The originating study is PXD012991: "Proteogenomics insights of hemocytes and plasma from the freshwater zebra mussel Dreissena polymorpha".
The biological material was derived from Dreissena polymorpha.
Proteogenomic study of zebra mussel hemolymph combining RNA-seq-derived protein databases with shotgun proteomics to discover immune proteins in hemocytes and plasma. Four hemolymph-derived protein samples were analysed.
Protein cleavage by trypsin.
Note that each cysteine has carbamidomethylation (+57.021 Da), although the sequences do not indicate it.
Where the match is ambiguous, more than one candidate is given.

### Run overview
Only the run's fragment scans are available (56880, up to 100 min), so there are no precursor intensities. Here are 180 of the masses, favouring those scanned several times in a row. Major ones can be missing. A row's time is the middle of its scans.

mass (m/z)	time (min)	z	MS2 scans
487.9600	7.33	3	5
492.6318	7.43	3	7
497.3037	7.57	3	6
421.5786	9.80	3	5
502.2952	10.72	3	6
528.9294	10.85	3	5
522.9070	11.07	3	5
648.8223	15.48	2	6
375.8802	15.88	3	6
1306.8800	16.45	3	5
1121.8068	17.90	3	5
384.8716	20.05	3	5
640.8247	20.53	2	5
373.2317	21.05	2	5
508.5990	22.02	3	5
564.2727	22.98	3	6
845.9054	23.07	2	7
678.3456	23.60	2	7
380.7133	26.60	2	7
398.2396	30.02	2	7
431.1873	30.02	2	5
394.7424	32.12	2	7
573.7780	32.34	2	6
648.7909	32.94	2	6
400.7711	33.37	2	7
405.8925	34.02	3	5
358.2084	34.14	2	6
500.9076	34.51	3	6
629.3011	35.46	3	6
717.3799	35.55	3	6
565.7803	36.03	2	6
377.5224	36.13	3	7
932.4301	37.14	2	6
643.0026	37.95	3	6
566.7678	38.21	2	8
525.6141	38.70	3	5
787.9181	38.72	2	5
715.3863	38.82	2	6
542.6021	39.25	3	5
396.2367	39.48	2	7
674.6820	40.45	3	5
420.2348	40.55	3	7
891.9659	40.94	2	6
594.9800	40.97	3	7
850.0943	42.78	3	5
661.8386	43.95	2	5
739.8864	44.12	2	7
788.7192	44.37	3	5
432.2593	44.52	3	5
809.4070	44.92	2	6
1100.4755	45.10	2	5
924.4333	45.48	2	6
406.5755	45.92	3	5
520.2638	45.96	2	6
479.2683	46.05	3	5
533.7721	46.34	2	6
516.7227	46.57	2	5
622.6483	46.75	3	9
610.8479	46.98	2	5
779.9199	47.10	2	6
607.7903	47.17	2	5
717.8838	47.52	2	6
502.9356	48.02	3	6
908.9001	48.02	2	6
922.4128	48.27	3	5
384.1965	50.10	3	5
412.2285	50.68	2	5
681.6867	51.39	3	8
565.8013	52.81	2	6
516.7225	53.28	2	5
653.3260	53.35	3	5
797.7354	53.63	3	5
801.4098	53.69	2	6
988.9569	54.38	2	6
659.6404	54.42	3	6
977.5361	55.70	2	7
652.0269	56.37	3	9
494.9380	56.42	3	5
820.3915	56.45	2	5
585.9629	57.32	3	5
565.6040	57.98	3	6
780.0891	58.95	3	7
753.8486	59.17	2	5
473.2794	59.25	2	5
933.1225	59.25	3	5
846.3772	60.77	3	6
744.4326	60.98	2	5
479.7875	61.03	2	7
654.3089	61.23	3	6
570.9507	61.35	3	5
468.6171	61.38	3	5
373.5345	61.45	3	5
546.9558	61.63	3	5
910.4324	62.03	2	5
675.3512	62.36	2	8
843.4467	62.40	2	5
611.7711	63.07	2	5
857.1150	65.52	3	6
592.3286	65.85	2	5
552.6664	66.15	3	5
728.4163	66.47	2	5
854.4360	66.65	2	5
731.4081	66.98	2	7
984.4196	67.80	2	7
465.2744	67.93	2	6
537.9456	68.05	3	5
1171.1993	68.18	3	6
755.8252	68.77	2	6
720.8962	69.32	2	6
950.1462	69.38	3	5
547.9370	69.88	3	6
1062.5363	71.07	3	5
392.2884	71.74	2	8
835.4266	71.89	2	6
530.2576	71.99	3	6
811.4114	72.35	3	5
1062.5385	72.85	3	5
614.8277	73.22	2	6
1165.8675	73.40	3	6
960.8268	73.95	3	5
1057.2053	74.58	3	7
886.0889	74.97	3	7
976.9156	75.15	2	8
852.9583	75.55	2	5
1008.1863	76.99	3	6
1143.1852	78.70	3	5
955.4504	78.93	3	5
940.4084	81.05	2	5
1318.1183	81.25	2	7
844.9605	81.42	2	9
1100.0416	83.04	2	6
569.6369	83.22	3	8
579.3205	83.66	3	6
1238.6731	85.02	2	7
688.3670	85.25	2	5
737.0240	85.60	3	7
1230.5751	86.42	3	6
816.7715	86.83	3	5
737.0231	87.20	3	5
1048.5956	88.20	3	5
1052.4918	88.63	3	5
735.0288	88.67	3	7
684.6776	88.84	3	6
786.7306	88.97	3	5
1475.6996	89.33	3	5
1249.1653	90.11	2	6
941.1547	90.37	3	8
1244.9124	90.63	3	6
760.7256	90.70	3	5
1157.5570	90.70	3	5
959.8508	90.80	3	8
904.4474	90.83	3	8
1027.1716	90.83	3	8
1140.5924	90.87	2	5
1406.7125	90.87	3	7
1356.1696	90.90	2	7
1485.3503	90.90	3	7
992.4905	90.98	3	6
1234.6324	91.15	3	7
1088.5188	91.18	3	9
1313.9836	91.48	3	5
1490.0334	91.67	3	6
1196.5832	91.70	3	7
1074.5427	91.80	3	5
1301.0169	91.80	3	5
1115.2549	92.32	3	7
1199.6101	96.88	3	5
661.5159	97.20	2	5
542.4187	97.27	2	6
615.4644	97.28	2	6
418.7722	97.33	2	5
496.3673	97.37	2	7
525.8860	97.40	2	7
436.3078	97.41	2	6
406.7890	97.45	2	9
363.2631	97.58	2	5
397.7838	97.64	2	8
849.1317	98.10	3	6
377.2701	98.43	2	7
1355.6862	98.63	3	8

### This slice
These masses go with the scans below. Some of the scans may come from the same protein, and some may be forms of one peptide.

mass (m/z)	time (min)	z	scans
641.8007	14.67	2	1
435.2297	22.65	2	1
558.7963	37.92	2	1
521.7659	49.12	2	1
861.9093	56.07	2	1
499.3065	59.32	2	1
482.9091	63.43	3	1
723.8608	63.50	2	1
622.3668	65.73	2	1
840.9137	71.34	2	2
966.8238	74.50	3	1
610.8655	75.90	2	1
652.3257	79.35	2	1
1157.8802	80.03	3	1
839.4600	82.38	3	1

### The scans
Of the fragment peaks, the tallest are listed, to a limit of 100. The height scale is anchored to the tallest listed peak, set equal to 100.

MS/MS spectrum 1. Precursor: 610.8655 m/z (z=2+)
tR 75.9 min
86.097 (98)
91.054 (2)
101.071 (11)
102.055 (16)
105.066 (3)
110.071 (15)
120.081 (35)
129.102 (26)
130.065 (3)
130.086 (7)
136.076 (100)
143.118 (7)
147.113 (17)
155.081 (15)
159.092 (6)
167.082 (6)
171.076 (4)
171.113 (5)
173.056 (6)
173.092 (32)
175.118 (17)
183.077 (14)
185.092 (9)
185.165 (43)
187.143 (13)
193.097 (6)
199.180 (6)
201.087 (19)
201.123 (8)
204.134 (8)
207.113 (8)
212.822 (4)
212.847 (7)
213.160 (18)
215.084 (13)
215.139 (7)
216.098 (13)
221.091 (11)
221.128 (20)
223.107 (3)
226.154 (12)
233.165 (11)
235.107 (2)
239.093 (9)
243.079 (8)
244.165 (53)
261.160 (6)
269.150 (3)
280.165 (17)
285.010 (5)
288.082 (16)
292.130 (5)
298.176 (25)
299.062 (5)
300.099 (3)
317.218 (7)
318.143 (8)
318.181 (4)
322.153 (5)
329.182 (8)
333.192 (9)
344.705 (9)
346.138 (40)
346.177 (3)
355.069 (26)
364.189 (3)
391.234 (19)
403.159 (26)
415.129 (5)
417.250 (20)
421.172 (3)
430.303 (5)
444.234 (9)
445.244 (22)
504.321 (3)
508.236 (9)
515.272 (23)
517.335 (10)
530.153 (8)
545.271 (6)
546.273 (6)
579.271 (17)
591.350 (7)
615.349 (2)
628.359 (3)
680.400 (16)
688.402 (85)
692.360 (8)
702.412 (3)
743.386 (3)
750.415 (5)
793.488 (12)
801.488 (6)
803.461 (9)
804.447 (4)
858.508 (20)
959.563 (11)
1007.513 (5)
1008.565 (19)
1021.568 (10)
Ranked matches:
1) VLSQIYSLLGK (0.99)
Protein: Phosphorylase b kinase regulatory subunit (DPMN_077757, A0A9D3YQL0)
Peaks accounted for: 86.097 is Imm-L/I, 101.071 is Imm-Q, 129.102 is y(1)-H2O, 130.086 is y(1)-NH3, 136.076 is Imm-Y, 147.113 is y(1), 185.165 is a(2), 204.134 is y(2), 213.160 is b(2), 317.218 is y(3), 329.182 is internal LSQ, 346.177 is internal IYS-H2O, 364.189 is internal IYS, 430.303 is y(4), 517.335 is y(5), 680.400 is y(6), 793.488 is y(7), 1008.565 is y(9)
Further peaks fit a co-eluting peptide: LFGVTTLDVVR (2+, m/z 610.36): 175.118 is y(1), 261.160 is b(2), 318.181 is b(3), 417.250 is b(4), 702.412 is y(6), 803.461 is y(7)

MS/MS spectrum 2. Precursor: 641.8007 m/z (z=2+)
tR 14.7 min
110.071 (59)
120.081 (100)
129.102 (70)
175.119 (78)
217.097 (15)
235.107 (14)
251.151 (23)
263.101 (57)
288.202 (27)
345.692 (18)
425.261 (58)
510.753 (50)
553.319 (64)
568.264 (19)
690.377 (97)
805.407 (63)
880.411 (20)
Ranked matches:
1) FDSQDHQHLR (0.99)
Protein: Galactose-1-phosphate uridylyltransferase (DPMN_111030, A0A9D4QNF8)
Peaks accounted for: 110.071 is Imm-H, 120.081 is Imm-F, 175.119 is y(1), 235.107 is a(2), 251.151 is internal HL, 263.101 is b(2), 288.202 is y(2), 345.692 is y(5)++, 425.261 is y(3), 510.753 is y(8)++, 553.319 is y(4), 568.264 is y(9)++, 690.377 is y(5), 805.407 is y(6)

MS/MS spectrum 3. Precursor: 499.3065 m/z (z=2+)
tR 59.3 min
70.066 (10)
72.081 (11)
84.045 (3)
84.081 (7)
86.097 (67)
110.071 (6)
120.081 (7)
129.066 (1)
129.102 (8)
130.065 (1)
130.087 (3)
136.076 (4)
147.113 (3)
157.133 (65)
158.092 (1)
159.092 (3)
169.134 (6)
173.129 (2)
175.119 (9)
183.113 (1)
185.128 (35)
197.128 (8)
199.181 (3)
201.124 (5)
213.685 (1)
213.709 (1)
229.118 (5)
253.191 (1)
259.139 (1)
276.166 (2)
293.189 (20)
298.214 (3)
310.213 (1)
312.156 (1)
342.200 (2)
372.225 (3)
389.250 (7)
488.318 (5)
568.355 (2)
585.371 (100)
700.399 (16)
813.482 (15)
Ranked matches:
1) ALLDPVITR (0.99)
Protein: Phosphorylase b kinase regulatory subunit (DPMN_077757, A0A9D3YQL0)
Peaks accounted for: 70.066 is Imm-P, 72.081 is Imm-V, 86.097 is Imm-L/I, 157.133 is a(2), 158.092 is y(1)-NH3, 169.134 is internal PV-CO, 175.119 is y(1), 185.128 is b(2), 197.128 is internal PV, 201.124 is internal LD-CO, 229.118 is internal LD, 259.139 is y(2)-NH3, 276.166 is y(2), 293.189 is y(5)++, 298.214 is b(3), 310.213 is internal PVI, 312.156 is internal DPV, 342.200 is internal LLD, 372.225 is y(3)-NH3, 389.250 is y(3), 488.318 is y(4), 585.371 is y(5), 700.399 is y(6), 813.482 is y(7)

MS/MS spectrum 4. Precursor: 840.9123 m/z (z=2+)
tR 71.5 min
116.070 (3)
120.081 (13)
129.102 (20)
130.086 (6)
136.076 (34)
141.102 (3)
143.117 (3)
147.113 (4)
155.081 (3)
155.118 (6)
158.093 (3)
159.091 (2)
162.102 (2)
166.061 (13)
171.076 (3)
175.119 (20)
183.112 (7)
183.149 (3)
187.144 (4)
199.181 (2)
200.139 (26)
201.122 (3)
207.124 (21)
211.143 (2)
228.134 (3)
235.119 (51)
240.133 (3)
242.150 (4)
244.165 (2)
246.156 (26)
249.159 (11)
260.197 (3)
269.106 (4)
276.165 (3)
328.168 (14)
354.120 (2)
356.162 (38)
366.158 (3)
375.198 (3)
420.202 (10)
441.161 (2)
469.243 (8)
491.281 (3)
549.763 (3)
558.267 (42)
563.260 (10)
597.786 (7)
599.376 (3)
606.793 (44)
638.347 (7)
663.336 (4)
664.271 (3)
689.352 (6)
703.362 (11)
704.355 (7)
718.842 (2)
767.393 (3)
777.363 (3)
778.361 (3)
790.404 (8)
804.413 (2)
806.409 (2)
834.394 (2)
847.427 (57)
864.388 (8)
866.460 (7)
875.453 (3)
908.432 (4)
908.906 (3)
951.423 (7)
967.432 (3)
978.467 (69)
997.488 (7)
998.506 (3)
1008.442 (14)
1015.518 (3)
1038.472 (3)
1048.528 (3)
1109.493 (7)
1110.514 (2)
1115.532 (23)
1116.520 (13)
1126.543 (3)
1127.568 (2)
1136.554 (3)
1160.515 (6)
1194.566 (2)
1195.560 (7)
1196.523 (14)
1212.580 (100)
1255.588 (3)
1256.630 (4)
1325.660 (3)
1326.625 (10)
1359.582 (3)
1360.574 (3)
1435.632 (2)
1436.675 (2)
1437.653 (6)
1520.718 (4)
Ranked matches: unknown

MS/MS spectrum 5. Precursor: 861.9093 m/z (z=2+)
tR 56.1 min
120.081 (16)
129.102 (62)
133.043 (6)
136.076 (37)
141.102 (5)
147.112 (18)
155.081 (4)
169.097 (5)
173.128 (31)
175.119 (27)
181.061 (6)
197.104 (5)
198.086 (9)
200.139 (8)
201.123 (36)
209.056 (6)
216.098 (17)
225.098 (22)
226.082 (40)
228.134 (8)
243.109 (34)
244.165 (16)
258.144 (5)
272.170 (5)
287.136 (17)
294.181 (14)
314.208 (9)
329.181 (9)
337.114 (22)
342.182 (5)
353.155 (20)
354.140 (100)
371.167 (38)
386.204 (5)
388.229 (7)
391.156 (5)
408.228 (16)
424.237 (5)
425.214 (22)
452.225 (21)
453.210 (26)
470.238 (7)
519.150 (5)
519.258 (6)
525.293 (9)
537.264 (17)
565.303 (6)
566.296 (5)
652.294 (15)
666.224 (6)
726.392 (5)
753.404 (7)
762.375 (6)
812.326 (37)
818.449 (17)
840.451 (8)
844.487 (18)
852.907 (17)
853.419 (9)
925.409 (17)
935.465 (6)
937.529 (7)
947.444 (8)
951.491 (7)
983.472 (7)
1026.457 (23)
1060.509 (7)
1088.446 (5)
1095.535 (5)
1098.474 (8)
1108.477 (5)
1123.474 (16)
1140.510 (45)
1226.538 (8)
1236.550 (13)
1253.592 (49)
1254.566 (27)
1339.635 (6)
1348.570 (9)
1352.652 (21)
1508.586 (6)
Ranked matches:
1) QNQVINTLCDENFK (0.99)
Protein: Autophagy-related protein 16 domain-containing protein (DPMN_132902, A0A9D4FWU3)
Peaks accounted for: 120.081 is Imm-F, 129.102 is y(1)-H2O, 133.043 is Imm-C(cam), 147.112 is y(1), 198.086 is internal NT-H2O, 200.139 is internal QV-CO, 216.098 is internal NT, 225.098 is b(2)-H2O, 226.082 is b(2)-NH3, 228.134 is internal QV, 243.109 is b(2), 294.181 is y(2), 329.181 is internal INT, 353.155 is b(3)-H2O, 354.140 is b(3)-NH3, 371.167 is b(3), 408.228 is y(3), 452.225 is b(4)-H2O, 453.210 is b(4)-NH3, 470.238 is b(4), 519.150 is internal CDEN, 519.258 is y(4)-H2O, 537.264 is y(4), 565.303 is b(5)-H2O, 566.296 is b(5)-NH3, 652.294 is y(5), 812.326 is y(6), 852.907 is precursor-H2O++, 925.409 is y(7), 1026.457 is y(8), 1123.474 is y(9)-NH3, 1140.510 is y(9), 1236.550 is y(10)-NH3, 1253.592 is y(10), 1352.652 is y(11)

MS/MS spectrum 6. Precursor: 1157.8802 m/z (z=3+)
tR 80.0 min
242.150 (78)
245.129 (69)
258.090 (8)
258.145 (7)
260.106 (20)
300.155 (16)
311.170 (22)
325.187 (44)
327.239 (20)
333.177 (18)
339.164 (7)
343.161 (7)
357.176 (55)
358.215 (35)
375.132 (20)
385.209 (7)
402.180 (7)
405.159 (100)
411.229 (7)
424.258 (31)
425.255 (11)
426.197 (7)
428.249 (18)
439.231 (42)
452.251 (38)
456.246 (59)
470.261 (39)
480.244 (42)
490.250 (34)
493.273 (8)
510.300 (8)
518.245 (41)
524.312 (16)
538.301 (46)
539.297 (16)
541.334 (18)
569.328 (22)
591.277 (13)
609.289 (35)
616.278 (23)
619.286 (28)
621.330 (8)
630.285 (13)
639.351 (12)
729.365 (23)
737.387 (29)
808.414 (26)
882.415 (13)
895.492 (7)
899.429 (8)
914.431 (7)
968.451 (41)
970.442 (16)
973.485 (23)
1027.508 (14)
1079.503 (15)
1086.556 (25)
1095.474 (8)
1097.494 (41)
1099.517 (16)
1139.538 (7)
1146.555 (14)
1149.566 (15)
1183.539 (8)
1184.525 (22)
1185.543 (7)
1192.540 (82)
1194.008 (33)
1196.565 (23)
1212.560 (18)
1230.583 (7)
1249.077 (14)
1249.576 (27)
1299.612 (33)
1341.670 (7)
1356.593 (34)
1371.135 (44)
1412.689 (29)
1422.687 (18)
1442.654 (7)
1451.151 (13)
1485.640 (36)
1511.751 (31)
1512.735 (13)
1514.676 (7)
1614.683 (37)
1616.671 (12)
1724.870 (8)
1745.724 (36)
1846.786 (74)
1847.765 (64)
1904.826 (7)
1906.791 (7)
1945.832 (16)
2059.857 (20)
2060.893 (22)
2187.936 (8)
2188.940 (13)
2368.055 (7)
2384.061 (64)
Ranked matches:
1) IGALDVCPFIPVQNVTMEECVECAKEFGEK at M+2 (0.98)
Protein: Formimidoyltransferase-cyclodeaminase (DPMN_065497, A0A9D3YTN5)
Peaks accounted for: 242.150 is b(3), 245.129 is internal PF, 258.090 is internal CP, 258.145 is y(2)-H2O, 260.106 is internal VC, 300.155 is internal ALD, 325.187 is internal PVQ, 333.177 is y(3), 357.176 is internal GALD, 358.215 is internal PFI, 375.132 is internal DVC, 405.159 is internal CPF, 439.231 is internal PVQN, 452.251 is b(5)-H2O, 470.261 is b(5), 480.244 is y(4), 518.245 is internal CPFI, 538.301 is internal PVQNV, 541.334 is a(6), 569.328 is b(6), 591.277 is y(5)-H2O, 609.289 is y(5), 639.351 is internal PVQNVT, 729.365 is b(7), 737.387 is y(6), 808.414 is y(7), 968.451 is y(8), 973.485 is b(9), 1086.556 is b(10), 1097.494 is y(9), 1183.539 is y(20)-H2O++, 1192.540 is y(20)++, 1196.565 is y(10), 1249.077 is y(21)++, 1249.576 is y(21)++ iso1, 1356.593 is y(11), 1371.135 is y(23)++, 1442.654 is y(24)-NH3++, 1451.151 is y(24)++, 1485.640 is y(12), 1614.683 is y(13), 1745.724 is y(14), 1846.786 is y(15), 1945.832 is y(16), 2059.857 is y(17), 2187.936 is y(18), 2188.940 is y(18) iso1, 2384.061 is y(20)

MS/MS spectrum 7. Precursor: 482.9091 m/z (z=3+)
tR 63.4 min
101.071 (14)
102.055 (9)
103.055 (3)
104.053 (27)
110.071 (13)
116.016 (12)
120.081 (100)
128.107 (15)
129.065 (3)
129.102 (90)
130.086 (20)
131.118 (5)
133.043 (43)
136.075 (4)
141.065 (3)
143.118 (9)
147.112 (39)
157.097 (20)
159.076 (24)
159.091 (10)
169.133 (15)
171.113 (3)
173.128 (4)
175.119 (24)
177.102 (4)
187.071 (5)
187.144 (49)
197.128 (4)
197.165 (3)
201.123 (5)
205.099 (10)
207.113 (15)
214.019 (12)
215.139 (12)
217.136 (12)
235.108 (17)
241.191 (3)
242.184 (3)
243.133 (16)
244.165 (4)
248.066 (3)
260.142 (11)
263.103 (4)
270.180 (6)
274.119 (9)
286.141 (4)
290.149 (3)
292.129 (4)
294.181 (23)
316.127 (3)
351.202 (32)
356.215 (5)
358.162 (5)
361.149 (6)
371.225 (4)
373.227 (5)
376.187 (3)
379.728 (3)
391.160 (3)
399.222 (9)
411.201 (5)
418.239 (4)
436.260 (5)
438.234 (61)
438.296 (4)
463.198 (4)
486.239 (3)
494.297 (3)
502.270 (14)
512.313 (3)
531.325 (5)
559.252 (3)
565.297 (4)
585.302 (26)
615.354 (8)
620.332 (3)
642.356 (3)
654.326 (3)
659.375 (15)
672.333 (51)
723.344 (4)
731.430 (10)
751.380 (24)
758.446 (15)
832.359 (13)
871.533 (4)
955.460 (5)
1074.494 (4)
Ranked matches:
1) MKIELCSFSGFK (0.99)
Protein: Large ribosomal subunit protein eL24 (DPMN_055315, A0A9D4CQJ4)
Peaks accounted for: 102.055 is Imm-E, 104.053 is Imm-M, 120.081 is Imm-F, 129.102 is y(1)-H2O, 130.086 is y(1)-NH3, 133.043 is Imm-C(cam), 147.112 is y(1), 260.142 is b(2), 274.119 is internal FSG-H2O, 292.129 is internal FSG, 294.181 is y(2), 351.202 is y(3), 356.215 is internal IEL, 373.227 is b(3), 438.234 is y(4), 502.270 is b(4), 585.302 is y(5), 615.354 is b(5), 654.326 is y(6)-H2O, 672.333 is y(6), 832.359 is y(7), 1074.494 is y(9)
Further peaks fit a co-eluting peptide: DAQDFLVQLKDR (3+, m/z 483.26): 175.119 is y(1), 187.071 is b(2), 418.239 is y(3), 531.325 is y(4), 758.446 is y(6), 871.533 is y(7)

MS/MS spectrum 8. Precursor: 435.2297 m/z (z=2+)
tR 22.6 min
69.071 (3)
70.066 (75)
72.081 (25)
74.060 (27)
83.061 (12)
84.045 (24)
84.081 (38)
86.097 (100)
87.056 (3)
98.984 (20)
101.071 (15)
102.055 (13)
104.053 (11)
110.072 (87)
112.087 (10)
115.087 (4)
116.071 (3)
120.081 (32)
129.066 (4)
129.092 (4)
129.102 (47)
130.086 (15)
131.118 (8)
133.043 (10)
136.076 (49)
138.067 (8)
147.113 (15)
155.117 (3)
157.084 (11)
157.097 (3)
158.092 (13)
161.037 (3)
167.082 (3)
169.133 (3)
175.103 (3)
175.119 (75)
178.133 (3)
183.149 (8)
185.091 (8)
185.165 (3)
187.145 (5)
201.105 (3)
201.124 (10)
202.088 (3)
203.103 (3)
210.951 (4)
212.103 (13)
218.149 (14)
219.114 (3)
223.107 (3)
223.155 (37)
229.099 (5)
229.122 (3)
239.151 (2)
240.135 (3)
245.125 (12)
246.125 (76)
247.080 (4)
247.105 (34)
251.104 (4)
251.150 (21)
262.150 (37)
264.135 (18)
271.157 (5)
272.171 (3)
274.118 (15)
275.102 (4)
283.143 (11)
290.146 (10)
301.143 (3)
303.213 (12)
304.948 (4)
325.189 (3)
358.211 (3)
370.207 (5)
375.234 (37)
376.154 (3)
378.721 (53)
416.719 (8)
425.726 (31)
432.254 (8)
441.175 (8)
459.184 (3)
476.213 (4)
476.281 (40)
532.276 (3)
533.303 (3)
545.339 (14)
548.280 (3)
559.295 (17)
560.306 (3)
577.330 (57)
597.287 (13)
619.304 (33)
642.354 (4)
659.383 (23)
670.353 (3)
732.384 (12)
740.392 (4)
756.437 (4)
Ranked matches:
1) QYTTISR at M+1 (0.90)
Peaks accounted for: 74.060 is Imm-T, 84.045 is Imm-Q-NH3, 86.097 is Imm-L/I, 101.071 is a(1), 112.087 is Imm-R-NH3, 136.076 is Imm-Y, 158.092 is y(1)-NH3, 175.119 is y(1), 245.125 is y(2)-NH3, 262.150 is y(2), 264.135 is a(2), 274.118 is b(2)-H2O, 275.102 is b(2)-NH3, 358.211 is y(3)-NH3, 375.234 is y(3), 376.154 is b(3)-NH3, 425.726 is precursor-H2O++, 476.213 is b(4)-H2O, 476.281 is y(4), 560.306 is y(5)-NH3, 577.330 is y(5), 740.392 is y(6)

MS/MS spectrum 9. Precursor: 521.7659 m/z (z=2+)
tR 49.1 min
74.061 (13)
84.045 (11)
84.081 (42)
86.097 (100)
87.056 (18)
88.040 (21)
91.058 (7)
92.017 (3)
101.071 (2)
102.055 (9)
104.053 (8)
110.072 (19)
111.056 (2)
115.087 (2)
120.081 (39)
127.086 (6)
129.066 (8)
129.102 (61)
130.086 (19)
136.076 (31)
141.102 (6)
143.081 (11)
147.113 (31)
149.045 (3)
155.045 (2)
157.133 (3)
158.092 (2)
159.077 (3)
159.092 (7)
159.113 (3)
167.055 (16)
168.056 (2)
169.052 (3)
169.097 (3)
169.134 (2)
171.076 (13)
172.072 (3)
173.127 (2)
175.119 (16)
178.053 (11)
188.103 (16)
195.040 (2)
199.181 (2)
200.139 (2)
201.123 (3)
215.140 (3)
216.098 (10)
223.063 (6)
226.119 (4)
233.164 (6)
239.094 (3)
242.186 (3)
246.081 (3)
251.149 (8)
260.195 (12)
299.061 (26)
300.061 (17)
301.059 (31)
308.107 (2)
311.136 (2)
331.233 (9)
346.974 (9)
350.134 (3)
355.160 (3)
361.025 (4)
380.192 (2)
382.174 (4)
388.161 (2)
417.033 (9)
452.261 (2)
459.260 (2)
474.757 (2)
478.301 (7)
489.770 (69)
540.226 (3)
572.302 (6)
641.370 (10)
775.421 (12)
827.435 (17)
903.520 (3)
Ranked matches:
1) NTGEYFALK (0.99)
Protein: protein kinase C (DPMN_157110, A0A9D4EHH7)
Peaks accounted for: 74.061 is Imm-T, 84.045 is Imm-E-H2O, 84.081 is Imm-K-NH3, 86.097 is Imm-L/I, 87.056 is a(1), 102.055 is Imm-E, 120.081 is Imm-F, 129.102 is y(1)-H2O, 130.086 is y(1)-NH3, 136.076 is Imm-Y, 147.113 is y(1), 188.103 is a(2), 216.098 is b(2), 242.186 is y(2)-H2O, 260.195 is y(2), 331.233 is y(3), 350.134 is internal GEY, 382.174 is internal YFA, 478.301 is y(4), 641.370 is y(5), 827.435 is y(7)

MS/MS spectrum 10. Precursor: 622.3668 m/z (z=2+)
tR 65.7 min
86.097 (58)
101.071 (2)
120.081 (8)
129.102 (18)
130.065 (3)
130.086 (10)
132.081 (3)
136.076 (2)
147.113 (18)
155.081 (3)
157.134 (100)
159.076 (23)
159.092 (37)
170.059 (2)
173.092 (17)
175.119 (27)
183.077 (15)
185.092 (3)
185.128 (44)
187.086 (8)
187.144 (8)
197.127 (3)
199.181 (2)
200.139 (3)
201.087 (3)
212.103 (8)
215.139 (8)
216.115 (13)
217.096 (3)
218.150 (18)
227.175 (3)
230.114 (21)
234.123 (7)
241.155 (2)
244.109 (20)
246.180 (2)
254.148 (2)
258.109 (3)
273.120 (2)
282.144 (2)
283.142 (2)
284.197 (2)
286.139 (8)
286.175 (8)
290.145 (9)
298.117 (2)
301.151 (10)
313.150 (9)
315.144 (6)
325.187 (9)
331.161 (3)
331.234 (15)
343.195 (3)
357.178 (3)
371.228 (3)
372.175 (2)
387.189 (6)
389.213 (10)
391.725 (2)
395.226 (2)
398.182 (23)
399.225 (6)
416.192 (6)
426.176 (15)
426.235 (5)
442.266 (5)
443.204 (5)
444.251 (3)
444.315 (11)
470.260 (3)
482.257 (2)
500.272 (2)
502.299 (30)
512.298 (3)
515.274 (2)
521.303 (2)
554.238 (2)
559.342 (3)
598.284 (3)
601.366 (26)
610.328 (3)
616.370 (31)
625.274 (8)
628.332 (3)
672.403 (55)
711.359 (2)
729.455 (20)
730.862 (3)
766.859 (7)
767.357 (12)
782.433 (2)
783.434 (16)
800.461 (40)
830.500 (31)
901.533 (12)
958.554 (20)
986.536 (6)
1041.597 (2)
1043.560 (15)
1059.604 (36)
Ranked matches:
1) AITGATLGDIIAK (0.99)
Protein: Large ribosomal subunit protein eL24 (DPMN_055315, A0A9D4CQJ4)
Peaks accounted for: 86.097 is Imm-L/I, 129.102 is y(1)-H2O, 130.086 is y(1)-NH3, 147.113 is y(1), 155.081 is internal AT-H2O, 157.134 is a(2), 159.076 is internal TG, 173.092 is internal AT, 185.128 is b(2), 187.144 is internal IT-CO, 197.127 is internal IT-H2O, 199.181 is internal II-CO, 200.139 is y(2)-H2O, 212.103 is internal TGA-H2O, 215.139 is internal IT, 218.150 is y(2), 227.175 is internal II, 230.114 is internal TGA, 286.139 is internal LGD, 286.175 is b(3), 325.187 is b(4)-H2O, 331.161 is internal TGAT, 331.234 is y(3), 343.195 is b(4), 387.189 is internal TLGD, 399.225 is internal LGDI, 442.266 is y(9)-H2O++, 444.315 is y(4), 515.274 is b(6), 521.303 is y(11)-H2O++, 559.342 is y(5), 616.370 is y(6), 729.455 is y(7), 830.500 is y(8), 901.533 is y(9), 958.554 is y(10), 1041.597 is y(11)-H2O, 1059.604 is y(11)
Further peaks fit a co-eluting peptide: EAGWQAVLVDR (2+, m/z 622.32): 175.119 is y(1), 201.087 is b(2), 258.109 is b(3), 290.145 is y(2), 389.213 is y(3), 502.299 is y(4), 601.366 is y(5), 672.403 is y(6), 800.461 is y(7), 986.536 is y(8), 1043.560 is y(9)

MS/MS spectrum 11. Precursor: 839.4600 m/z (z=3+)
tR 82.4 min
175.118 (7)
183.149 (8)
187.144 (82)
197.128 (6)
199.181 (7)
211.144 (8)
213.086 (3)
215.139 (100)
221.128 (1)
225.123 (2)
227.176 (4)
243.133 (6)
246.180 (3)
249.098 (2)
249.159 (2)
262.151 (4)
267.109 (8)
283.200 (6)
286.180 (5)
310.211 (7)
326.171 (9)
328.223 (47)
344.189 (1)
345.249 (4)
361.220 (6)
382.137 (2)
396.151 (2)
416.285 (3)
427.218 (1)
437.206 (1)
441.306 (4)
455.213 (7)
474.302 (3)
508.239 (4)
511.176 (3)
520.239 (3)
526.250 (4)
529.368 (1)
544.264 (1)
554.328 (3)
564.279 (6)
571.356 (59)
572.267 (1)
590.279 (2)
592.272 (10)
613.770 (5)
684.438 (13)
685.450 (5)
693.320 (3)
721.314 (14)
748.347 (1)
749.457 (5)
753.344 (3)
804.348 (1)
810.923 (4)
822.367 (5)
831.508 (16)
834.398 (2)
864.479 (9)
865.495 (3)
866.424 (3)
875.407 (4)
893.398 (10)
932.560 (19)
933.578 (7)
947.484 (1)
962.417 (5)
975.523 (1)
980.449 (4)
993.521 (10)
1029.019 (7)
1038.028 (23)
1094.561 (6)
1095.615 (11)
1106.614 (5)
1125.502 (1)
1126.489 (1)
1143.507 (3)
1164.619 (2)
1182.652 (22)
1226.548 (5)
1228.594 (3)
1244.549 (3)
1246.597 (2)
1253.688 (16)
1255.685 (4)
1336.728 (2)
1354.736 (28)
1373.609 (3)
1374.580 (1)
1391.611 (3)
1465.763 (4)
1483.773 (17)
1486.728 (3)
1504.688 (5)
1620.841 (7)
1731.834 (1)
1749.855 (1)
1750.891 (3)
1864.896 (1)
Ranked matches: none found
Part of the spectrum fits: EIETAIKSETSGYLEDGYLAVVK (3+, m/z 839.10): 243.133 is b(2), 246.180 is y(2), 345.249 is y(3), 416.285 is y(4), 529.368 is y(5), 544.264 is b(5), 749.457 is y(7), 864.479 is y(8), 993.521 is y(9), 1106.614 is y(10)

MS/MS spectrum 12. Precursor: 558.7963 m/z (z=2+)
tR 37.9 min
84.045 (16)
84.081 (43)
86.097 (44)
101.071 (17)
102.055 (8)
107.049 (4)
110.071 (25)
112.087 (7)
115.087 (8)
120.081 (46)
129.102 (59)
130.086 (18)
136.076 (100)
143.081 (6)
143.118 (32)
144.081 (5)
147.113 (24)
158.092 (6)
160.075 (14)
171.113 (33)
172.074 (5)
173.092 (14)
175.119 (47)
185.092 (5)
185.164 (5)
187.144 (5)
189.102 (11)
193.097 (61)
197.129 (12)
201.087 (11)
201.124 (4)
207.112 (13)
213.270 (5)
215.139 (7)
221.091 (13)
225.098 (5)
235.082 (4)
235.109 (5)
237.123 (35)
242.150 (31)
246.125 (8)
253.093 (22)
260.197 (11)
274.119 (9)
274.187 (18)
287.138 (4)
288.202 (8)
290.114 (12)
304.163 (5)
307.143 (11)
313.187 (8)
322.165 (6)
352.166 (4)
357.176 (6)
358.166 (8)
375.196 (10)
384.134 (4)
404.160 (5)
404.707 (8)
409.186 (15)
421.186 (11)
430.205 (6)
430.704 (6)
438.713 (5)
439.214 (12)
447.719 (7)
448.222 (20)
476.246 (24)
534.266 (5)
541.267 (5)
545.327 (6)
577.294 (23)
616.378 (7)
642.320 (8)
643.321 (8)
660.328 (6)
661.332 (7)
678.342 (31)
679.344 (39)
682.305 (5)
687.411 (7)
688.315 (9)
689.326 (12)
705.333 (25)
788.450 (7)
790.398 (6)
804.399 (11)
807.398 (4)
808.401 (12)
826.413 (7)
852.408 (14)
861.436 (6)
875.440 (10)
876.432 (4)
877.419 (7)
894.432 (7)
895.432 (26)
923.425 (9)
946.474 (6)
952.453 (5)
Ranked matches:
1) GLAAVGNINCK (0.99)
Protein: Formimidoyltransferase-cyclodeaminase (DPMN_065497, A0A9D3YTN5)
Peaks accounted for: 84.081 is Imm-K-NH3, 86.097 is Imm-L/I, 129.102 is y(1)-H2O, 130.086 is y(1)-NH3, 143.118 is a(2), 147.113 is y(1), 171.113 is b(2), 242.150 is b(3), 290.114 is y(2)-NH3, 307.143 is y(2), 313.187 is b(4), 404.160 is y(3)-NH3, 421.186 is y(3), 534.266 is y(4), 705.333 is y(6), 804.399 is y(7), 875.440 is y(8), 946.474 is y(9)

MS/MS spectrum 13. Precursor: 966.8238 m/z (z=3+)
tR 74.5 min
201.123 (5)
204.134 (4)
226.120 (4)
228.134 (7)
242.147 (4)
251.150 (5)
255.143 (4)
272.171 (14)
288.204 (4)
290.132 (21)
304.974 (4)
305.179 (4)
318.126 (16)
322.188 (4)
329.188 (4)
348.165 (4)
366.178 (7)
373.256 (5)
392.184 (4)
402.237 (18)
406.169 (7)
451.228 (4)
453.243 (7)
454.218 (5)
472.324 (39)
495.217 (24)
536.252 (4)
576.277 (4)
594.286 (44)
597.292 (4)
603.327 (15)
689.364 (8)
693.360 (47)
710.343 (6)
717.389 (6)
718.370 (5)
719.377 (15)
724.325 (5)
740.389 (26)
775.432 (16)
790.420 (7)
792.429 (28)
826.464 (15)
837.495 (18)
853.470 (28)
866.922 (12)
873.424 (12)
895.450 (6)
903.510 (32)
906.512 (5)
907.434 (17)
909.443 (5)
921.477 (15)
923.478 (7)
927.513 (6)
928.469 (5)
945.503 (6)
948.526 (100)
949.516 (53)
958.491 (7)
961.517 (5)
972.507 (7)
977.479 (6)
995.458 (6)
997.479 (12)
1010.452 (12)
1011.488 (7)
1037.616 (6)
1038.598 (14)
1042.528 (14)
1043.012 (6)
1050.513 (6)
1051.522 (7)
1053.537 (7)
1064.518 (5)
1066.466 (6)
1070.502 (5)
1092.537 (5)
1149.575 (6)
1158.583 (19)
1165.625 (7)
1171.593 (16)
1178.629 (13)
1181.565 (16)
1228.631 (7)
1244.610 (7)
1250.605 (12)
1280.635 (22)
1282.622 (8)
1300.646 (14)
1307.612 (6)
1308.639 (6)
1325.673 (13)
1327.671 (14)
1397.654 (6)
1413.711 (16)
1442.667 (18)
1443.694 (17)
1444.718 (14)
Ranked matches:
1) GGPASVIHALPDEAQQCQAILHSMLPR at M+2 (0.90)
Protein: Phosphorylase b kinase regulatory subunit (DPMN_077757, A0A9D3YQL0)
Peaks accounted for: 226.120 is internal GPA, 255.143 is y(2)-NH3, 272.171 is y(2), 322.188 is internal IHA, 451.228 is b(6)-H2O, 603.327 is y(5), 718.370 is y(12)-H2O++, 719.377 is b(8), 740.389 is y(6), 790.420 is b(9), 853.470 is y(7), 903.510 is b(10), 949.516 is y(8)-NH3, 997.479 is y(17)++, 1149.575 is y(20)-NH3++, 1244.610 is b(13), 1308.639 is y(11)-NH3, 1325.673 is y(11), 1443.694 is b(15)

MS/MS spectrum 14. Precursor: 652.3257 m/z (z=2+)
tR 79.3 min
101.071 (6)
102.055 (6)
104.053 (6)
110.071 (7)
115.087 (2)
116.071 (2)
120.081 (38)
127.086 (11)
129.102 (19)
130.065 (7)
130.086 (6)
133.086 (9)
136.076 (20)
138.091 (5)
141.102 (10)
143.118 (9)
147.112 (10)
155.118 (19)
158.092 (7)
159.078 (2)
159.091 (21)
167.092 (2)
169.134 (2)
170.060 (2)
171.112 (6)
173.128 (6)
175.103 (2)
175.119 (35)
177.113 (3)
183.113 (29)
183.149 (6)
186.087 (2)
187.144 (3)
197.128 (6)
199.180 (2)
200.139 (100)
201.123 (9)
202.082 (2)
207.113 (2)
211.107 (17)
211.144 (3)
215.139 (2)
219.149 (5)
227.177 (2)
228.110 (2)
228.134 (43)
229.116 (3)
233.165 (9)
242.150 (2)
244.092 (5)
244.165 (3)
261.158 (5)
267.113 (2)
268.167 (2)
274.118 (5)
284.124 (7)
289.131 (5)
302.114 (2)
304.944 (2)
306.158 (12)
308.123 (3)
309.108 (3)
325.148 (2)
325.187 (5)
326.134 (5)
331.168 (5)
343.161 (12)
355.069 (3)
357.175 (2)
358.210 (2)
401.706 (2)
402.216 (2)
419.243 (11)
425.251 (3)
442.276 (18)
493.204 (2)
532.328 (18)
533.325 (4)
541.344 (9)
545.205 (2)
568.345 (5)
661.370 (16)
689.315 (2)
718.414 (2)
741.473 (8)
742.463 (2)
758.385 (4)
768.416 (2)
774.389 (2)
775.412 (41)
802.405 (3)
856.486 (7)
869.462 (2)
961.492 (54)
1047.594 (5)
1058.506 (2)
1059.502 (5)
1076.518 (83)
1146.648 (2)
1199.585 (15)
Ranked matches:
1) NLDWNELLMR (0.99)
Protein: protein kinase C (DPMN_157110, A0A9D4EHH7)
Peaks accounted for: 102.055 is Imm-E, 104.053 is Imm-M, 158.092 is y(1)-NH3, 159.091 is Imm-W, 175.119 is y(1), 199.180 is internal LL-CO, 200.139 is a(2), 201.123 is internal LD-CO, 211.107 is b(2)-NH3, 227.177 is internal LL, 228.134 is b(2), 229.116 is internal LD, 244.092 is internal NE, 274.118 is internal DW-CO, 289.131 is y(2)-NH3, 302.114 is internal DW, 306.158 is y(2), 325.148 is b(3)-H2O, 326.134 is b(3)-NH3, 343.161 is b(3), 357.175 is internal NEL, 402.216 is y(3)-NH3, 419.243 is y(3), 532.328 is y(4), 661.370 is y(5), 758.385 is y(6)-NH3, 775.412 is y(6), 961.492 is y(7), 1058.506 is y(8)-H2O, 1076.518 is y(8)

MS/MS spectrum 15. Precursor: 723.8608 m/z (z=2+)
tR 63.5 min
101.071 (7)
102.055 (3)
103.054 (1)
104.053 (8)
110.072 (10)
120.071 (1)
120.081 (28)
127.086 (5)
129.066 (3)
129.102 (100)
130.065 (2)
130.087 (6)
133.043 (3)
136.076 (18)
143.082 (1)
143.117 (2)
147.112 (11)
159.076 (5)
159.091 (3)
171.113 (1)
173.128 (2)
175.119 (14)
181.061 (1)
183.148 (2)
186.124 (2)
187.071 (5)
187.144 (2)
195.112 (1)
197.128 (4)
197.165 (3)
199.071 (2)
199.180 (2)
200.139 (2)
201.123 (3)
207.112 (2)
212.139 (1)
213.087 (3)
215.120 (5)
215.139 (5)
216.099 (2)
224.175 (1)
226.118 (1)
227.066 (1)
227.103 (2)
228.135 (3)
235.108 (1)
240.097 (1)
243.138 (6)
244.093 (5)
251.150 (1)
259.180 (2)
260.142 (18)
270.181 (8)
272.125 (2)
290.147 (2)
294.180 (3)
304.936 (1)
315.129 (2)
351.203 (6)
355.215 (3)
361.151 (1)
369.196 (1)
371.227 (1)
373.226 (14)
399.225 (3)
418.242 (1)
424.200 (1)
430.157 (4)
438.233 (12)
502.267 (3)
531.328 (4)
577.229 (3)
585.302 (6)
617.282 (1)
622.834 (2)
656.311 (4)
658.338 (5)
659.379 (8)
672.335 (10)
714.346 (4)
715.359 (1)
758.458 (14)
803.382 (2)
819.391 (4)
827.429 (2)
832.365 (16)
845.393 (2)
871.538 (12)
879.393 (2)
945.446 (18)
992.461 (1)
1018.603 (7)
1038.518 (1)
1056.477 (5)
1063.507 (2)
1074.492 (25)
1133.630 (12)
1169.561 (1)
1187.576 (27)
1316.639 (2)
Same neutral mass as scan 7, at another charge and at about the same time. The peaks in common include scan 7's y(1), y(2), y(3), y(4), y(5), y(6), y(7) and y(9).
Ranked matches:
1) MKIELCSFSGFK (0.99)
Protein: Large ribosomal subunit protein eL24 (DPMN_055315, A0A9D4CQJ4)
Peaks accounted for: 102.055 is Imm-E, 104.053 is Imm-M, 120.081 is Imm-F, 129.102 is y(1)-H2O, 130.087 is y(1)-NH3, 133.043 is Imm-C(cam), 147.112 is y(1), 260.142 is b(2), 294.180 is y(2), 351.203 is y(3), 355.215 is b(3)-H2O, 361.151 is internal LCS, 371.227 is internal KIE, 373.226 is b(3), 438.233 is y(4), 502.267 is b(4), 585.302 is y(5), 658.338 is y(11)++, 672.335 is y(6), 832.365 is y(7), 845.393 is b(7)-NH3, 945.446 is y(8), 992.461 is b(8)-NH3, 1056.477 is y(9)-H2O, 1074.492 is y(9), 1169.561 is y(10)-H2O, 1187.576 is y(10)

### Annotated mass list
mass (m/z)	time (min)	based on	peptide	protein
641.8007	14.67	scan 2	FDSQDHQHLR	Galactose-1-phosphate uridylyltransferase (A0A9D4QNF8)
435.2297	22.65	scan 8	QYTTISR at M+1	-
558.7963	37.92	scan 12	GLAAVGNINCK	Formimidoyltransferase-cyclodeaminase (A0A9D3YTN5)
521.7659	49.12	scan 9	NTGEYFALK	protein kinase C (A0A9D4EHH7)
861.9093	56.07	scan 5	QNQVINTLCDENFK	Autophagy-related protein 16 domain-containing protein (A0A9D4FWU3)
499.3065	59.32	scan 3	ALLDPVITR	Phosphorylase b kinase regulatory subunit (A0A9D3YQL0)
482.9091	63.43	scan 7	MKIELCSFSGFK	Large ribosomal subunit protein eL24 (A0A9D4CQJ4)
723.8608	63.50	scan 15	MKIELCSFSGFK	Large ribosomal subunit protein eL24 (A0A9D4CQJ4)
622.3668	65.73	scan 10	AITGATLGDIIAK	Large ribosomal subunit protein eL24 (A0A9D4CQJ4)
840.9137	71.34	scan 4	no label	-
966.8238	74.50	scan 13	GGPASVIHALPDEAQQCQAILHSMLPR at M+2	Phosphorylase b kinase regulatory subunit (A0A9D3YQL0)
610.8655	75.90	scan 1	VLSQIYSLLGK	Phosphorylase b kinase regulatory subunit (A0A9D3YQL0)
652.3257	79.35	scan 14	NLDWNELLMR	protein kinase C (A0A9D4EHH7)
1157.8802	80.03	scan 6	IGALDVCPFIPVQNVTMEECVECAKEFGEK at M+2	Formimidoyltransferase-cyclodeaminase (A0A9D3YTN5)
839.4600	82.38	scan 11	no label	-

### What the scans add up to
- Scans 1, 3 and 13: 3 peptides of Phosphorylase b kinase regulatory subunit (DPMN_077757, A0A9D3YQL0). These scans cover residues 222-248, 353-361 and 478-488 of its 761 residues.
- Scans 6 and 12: 2 peptides of Formimidoyltransferase-cyclodeaminase (DPMN_065497, A0A9D3YTN5). These scans cover residues 85-114 and 466-476 of its 540 residues.
- Scans 7, 10 and 15: 2 peptides of Large ribosomal subunit protein eL24 (DPMN_055315, A0A9D4CQJ4). These scans cover residues 1-12 and 81-93 of its 154 residues.
- Scans 9 and 14: 2 peptides of protein kinase C (DPMN_157110, A0A9D4EHH7). These scans cover residues 676-684 and 916-925 of its 982 residues.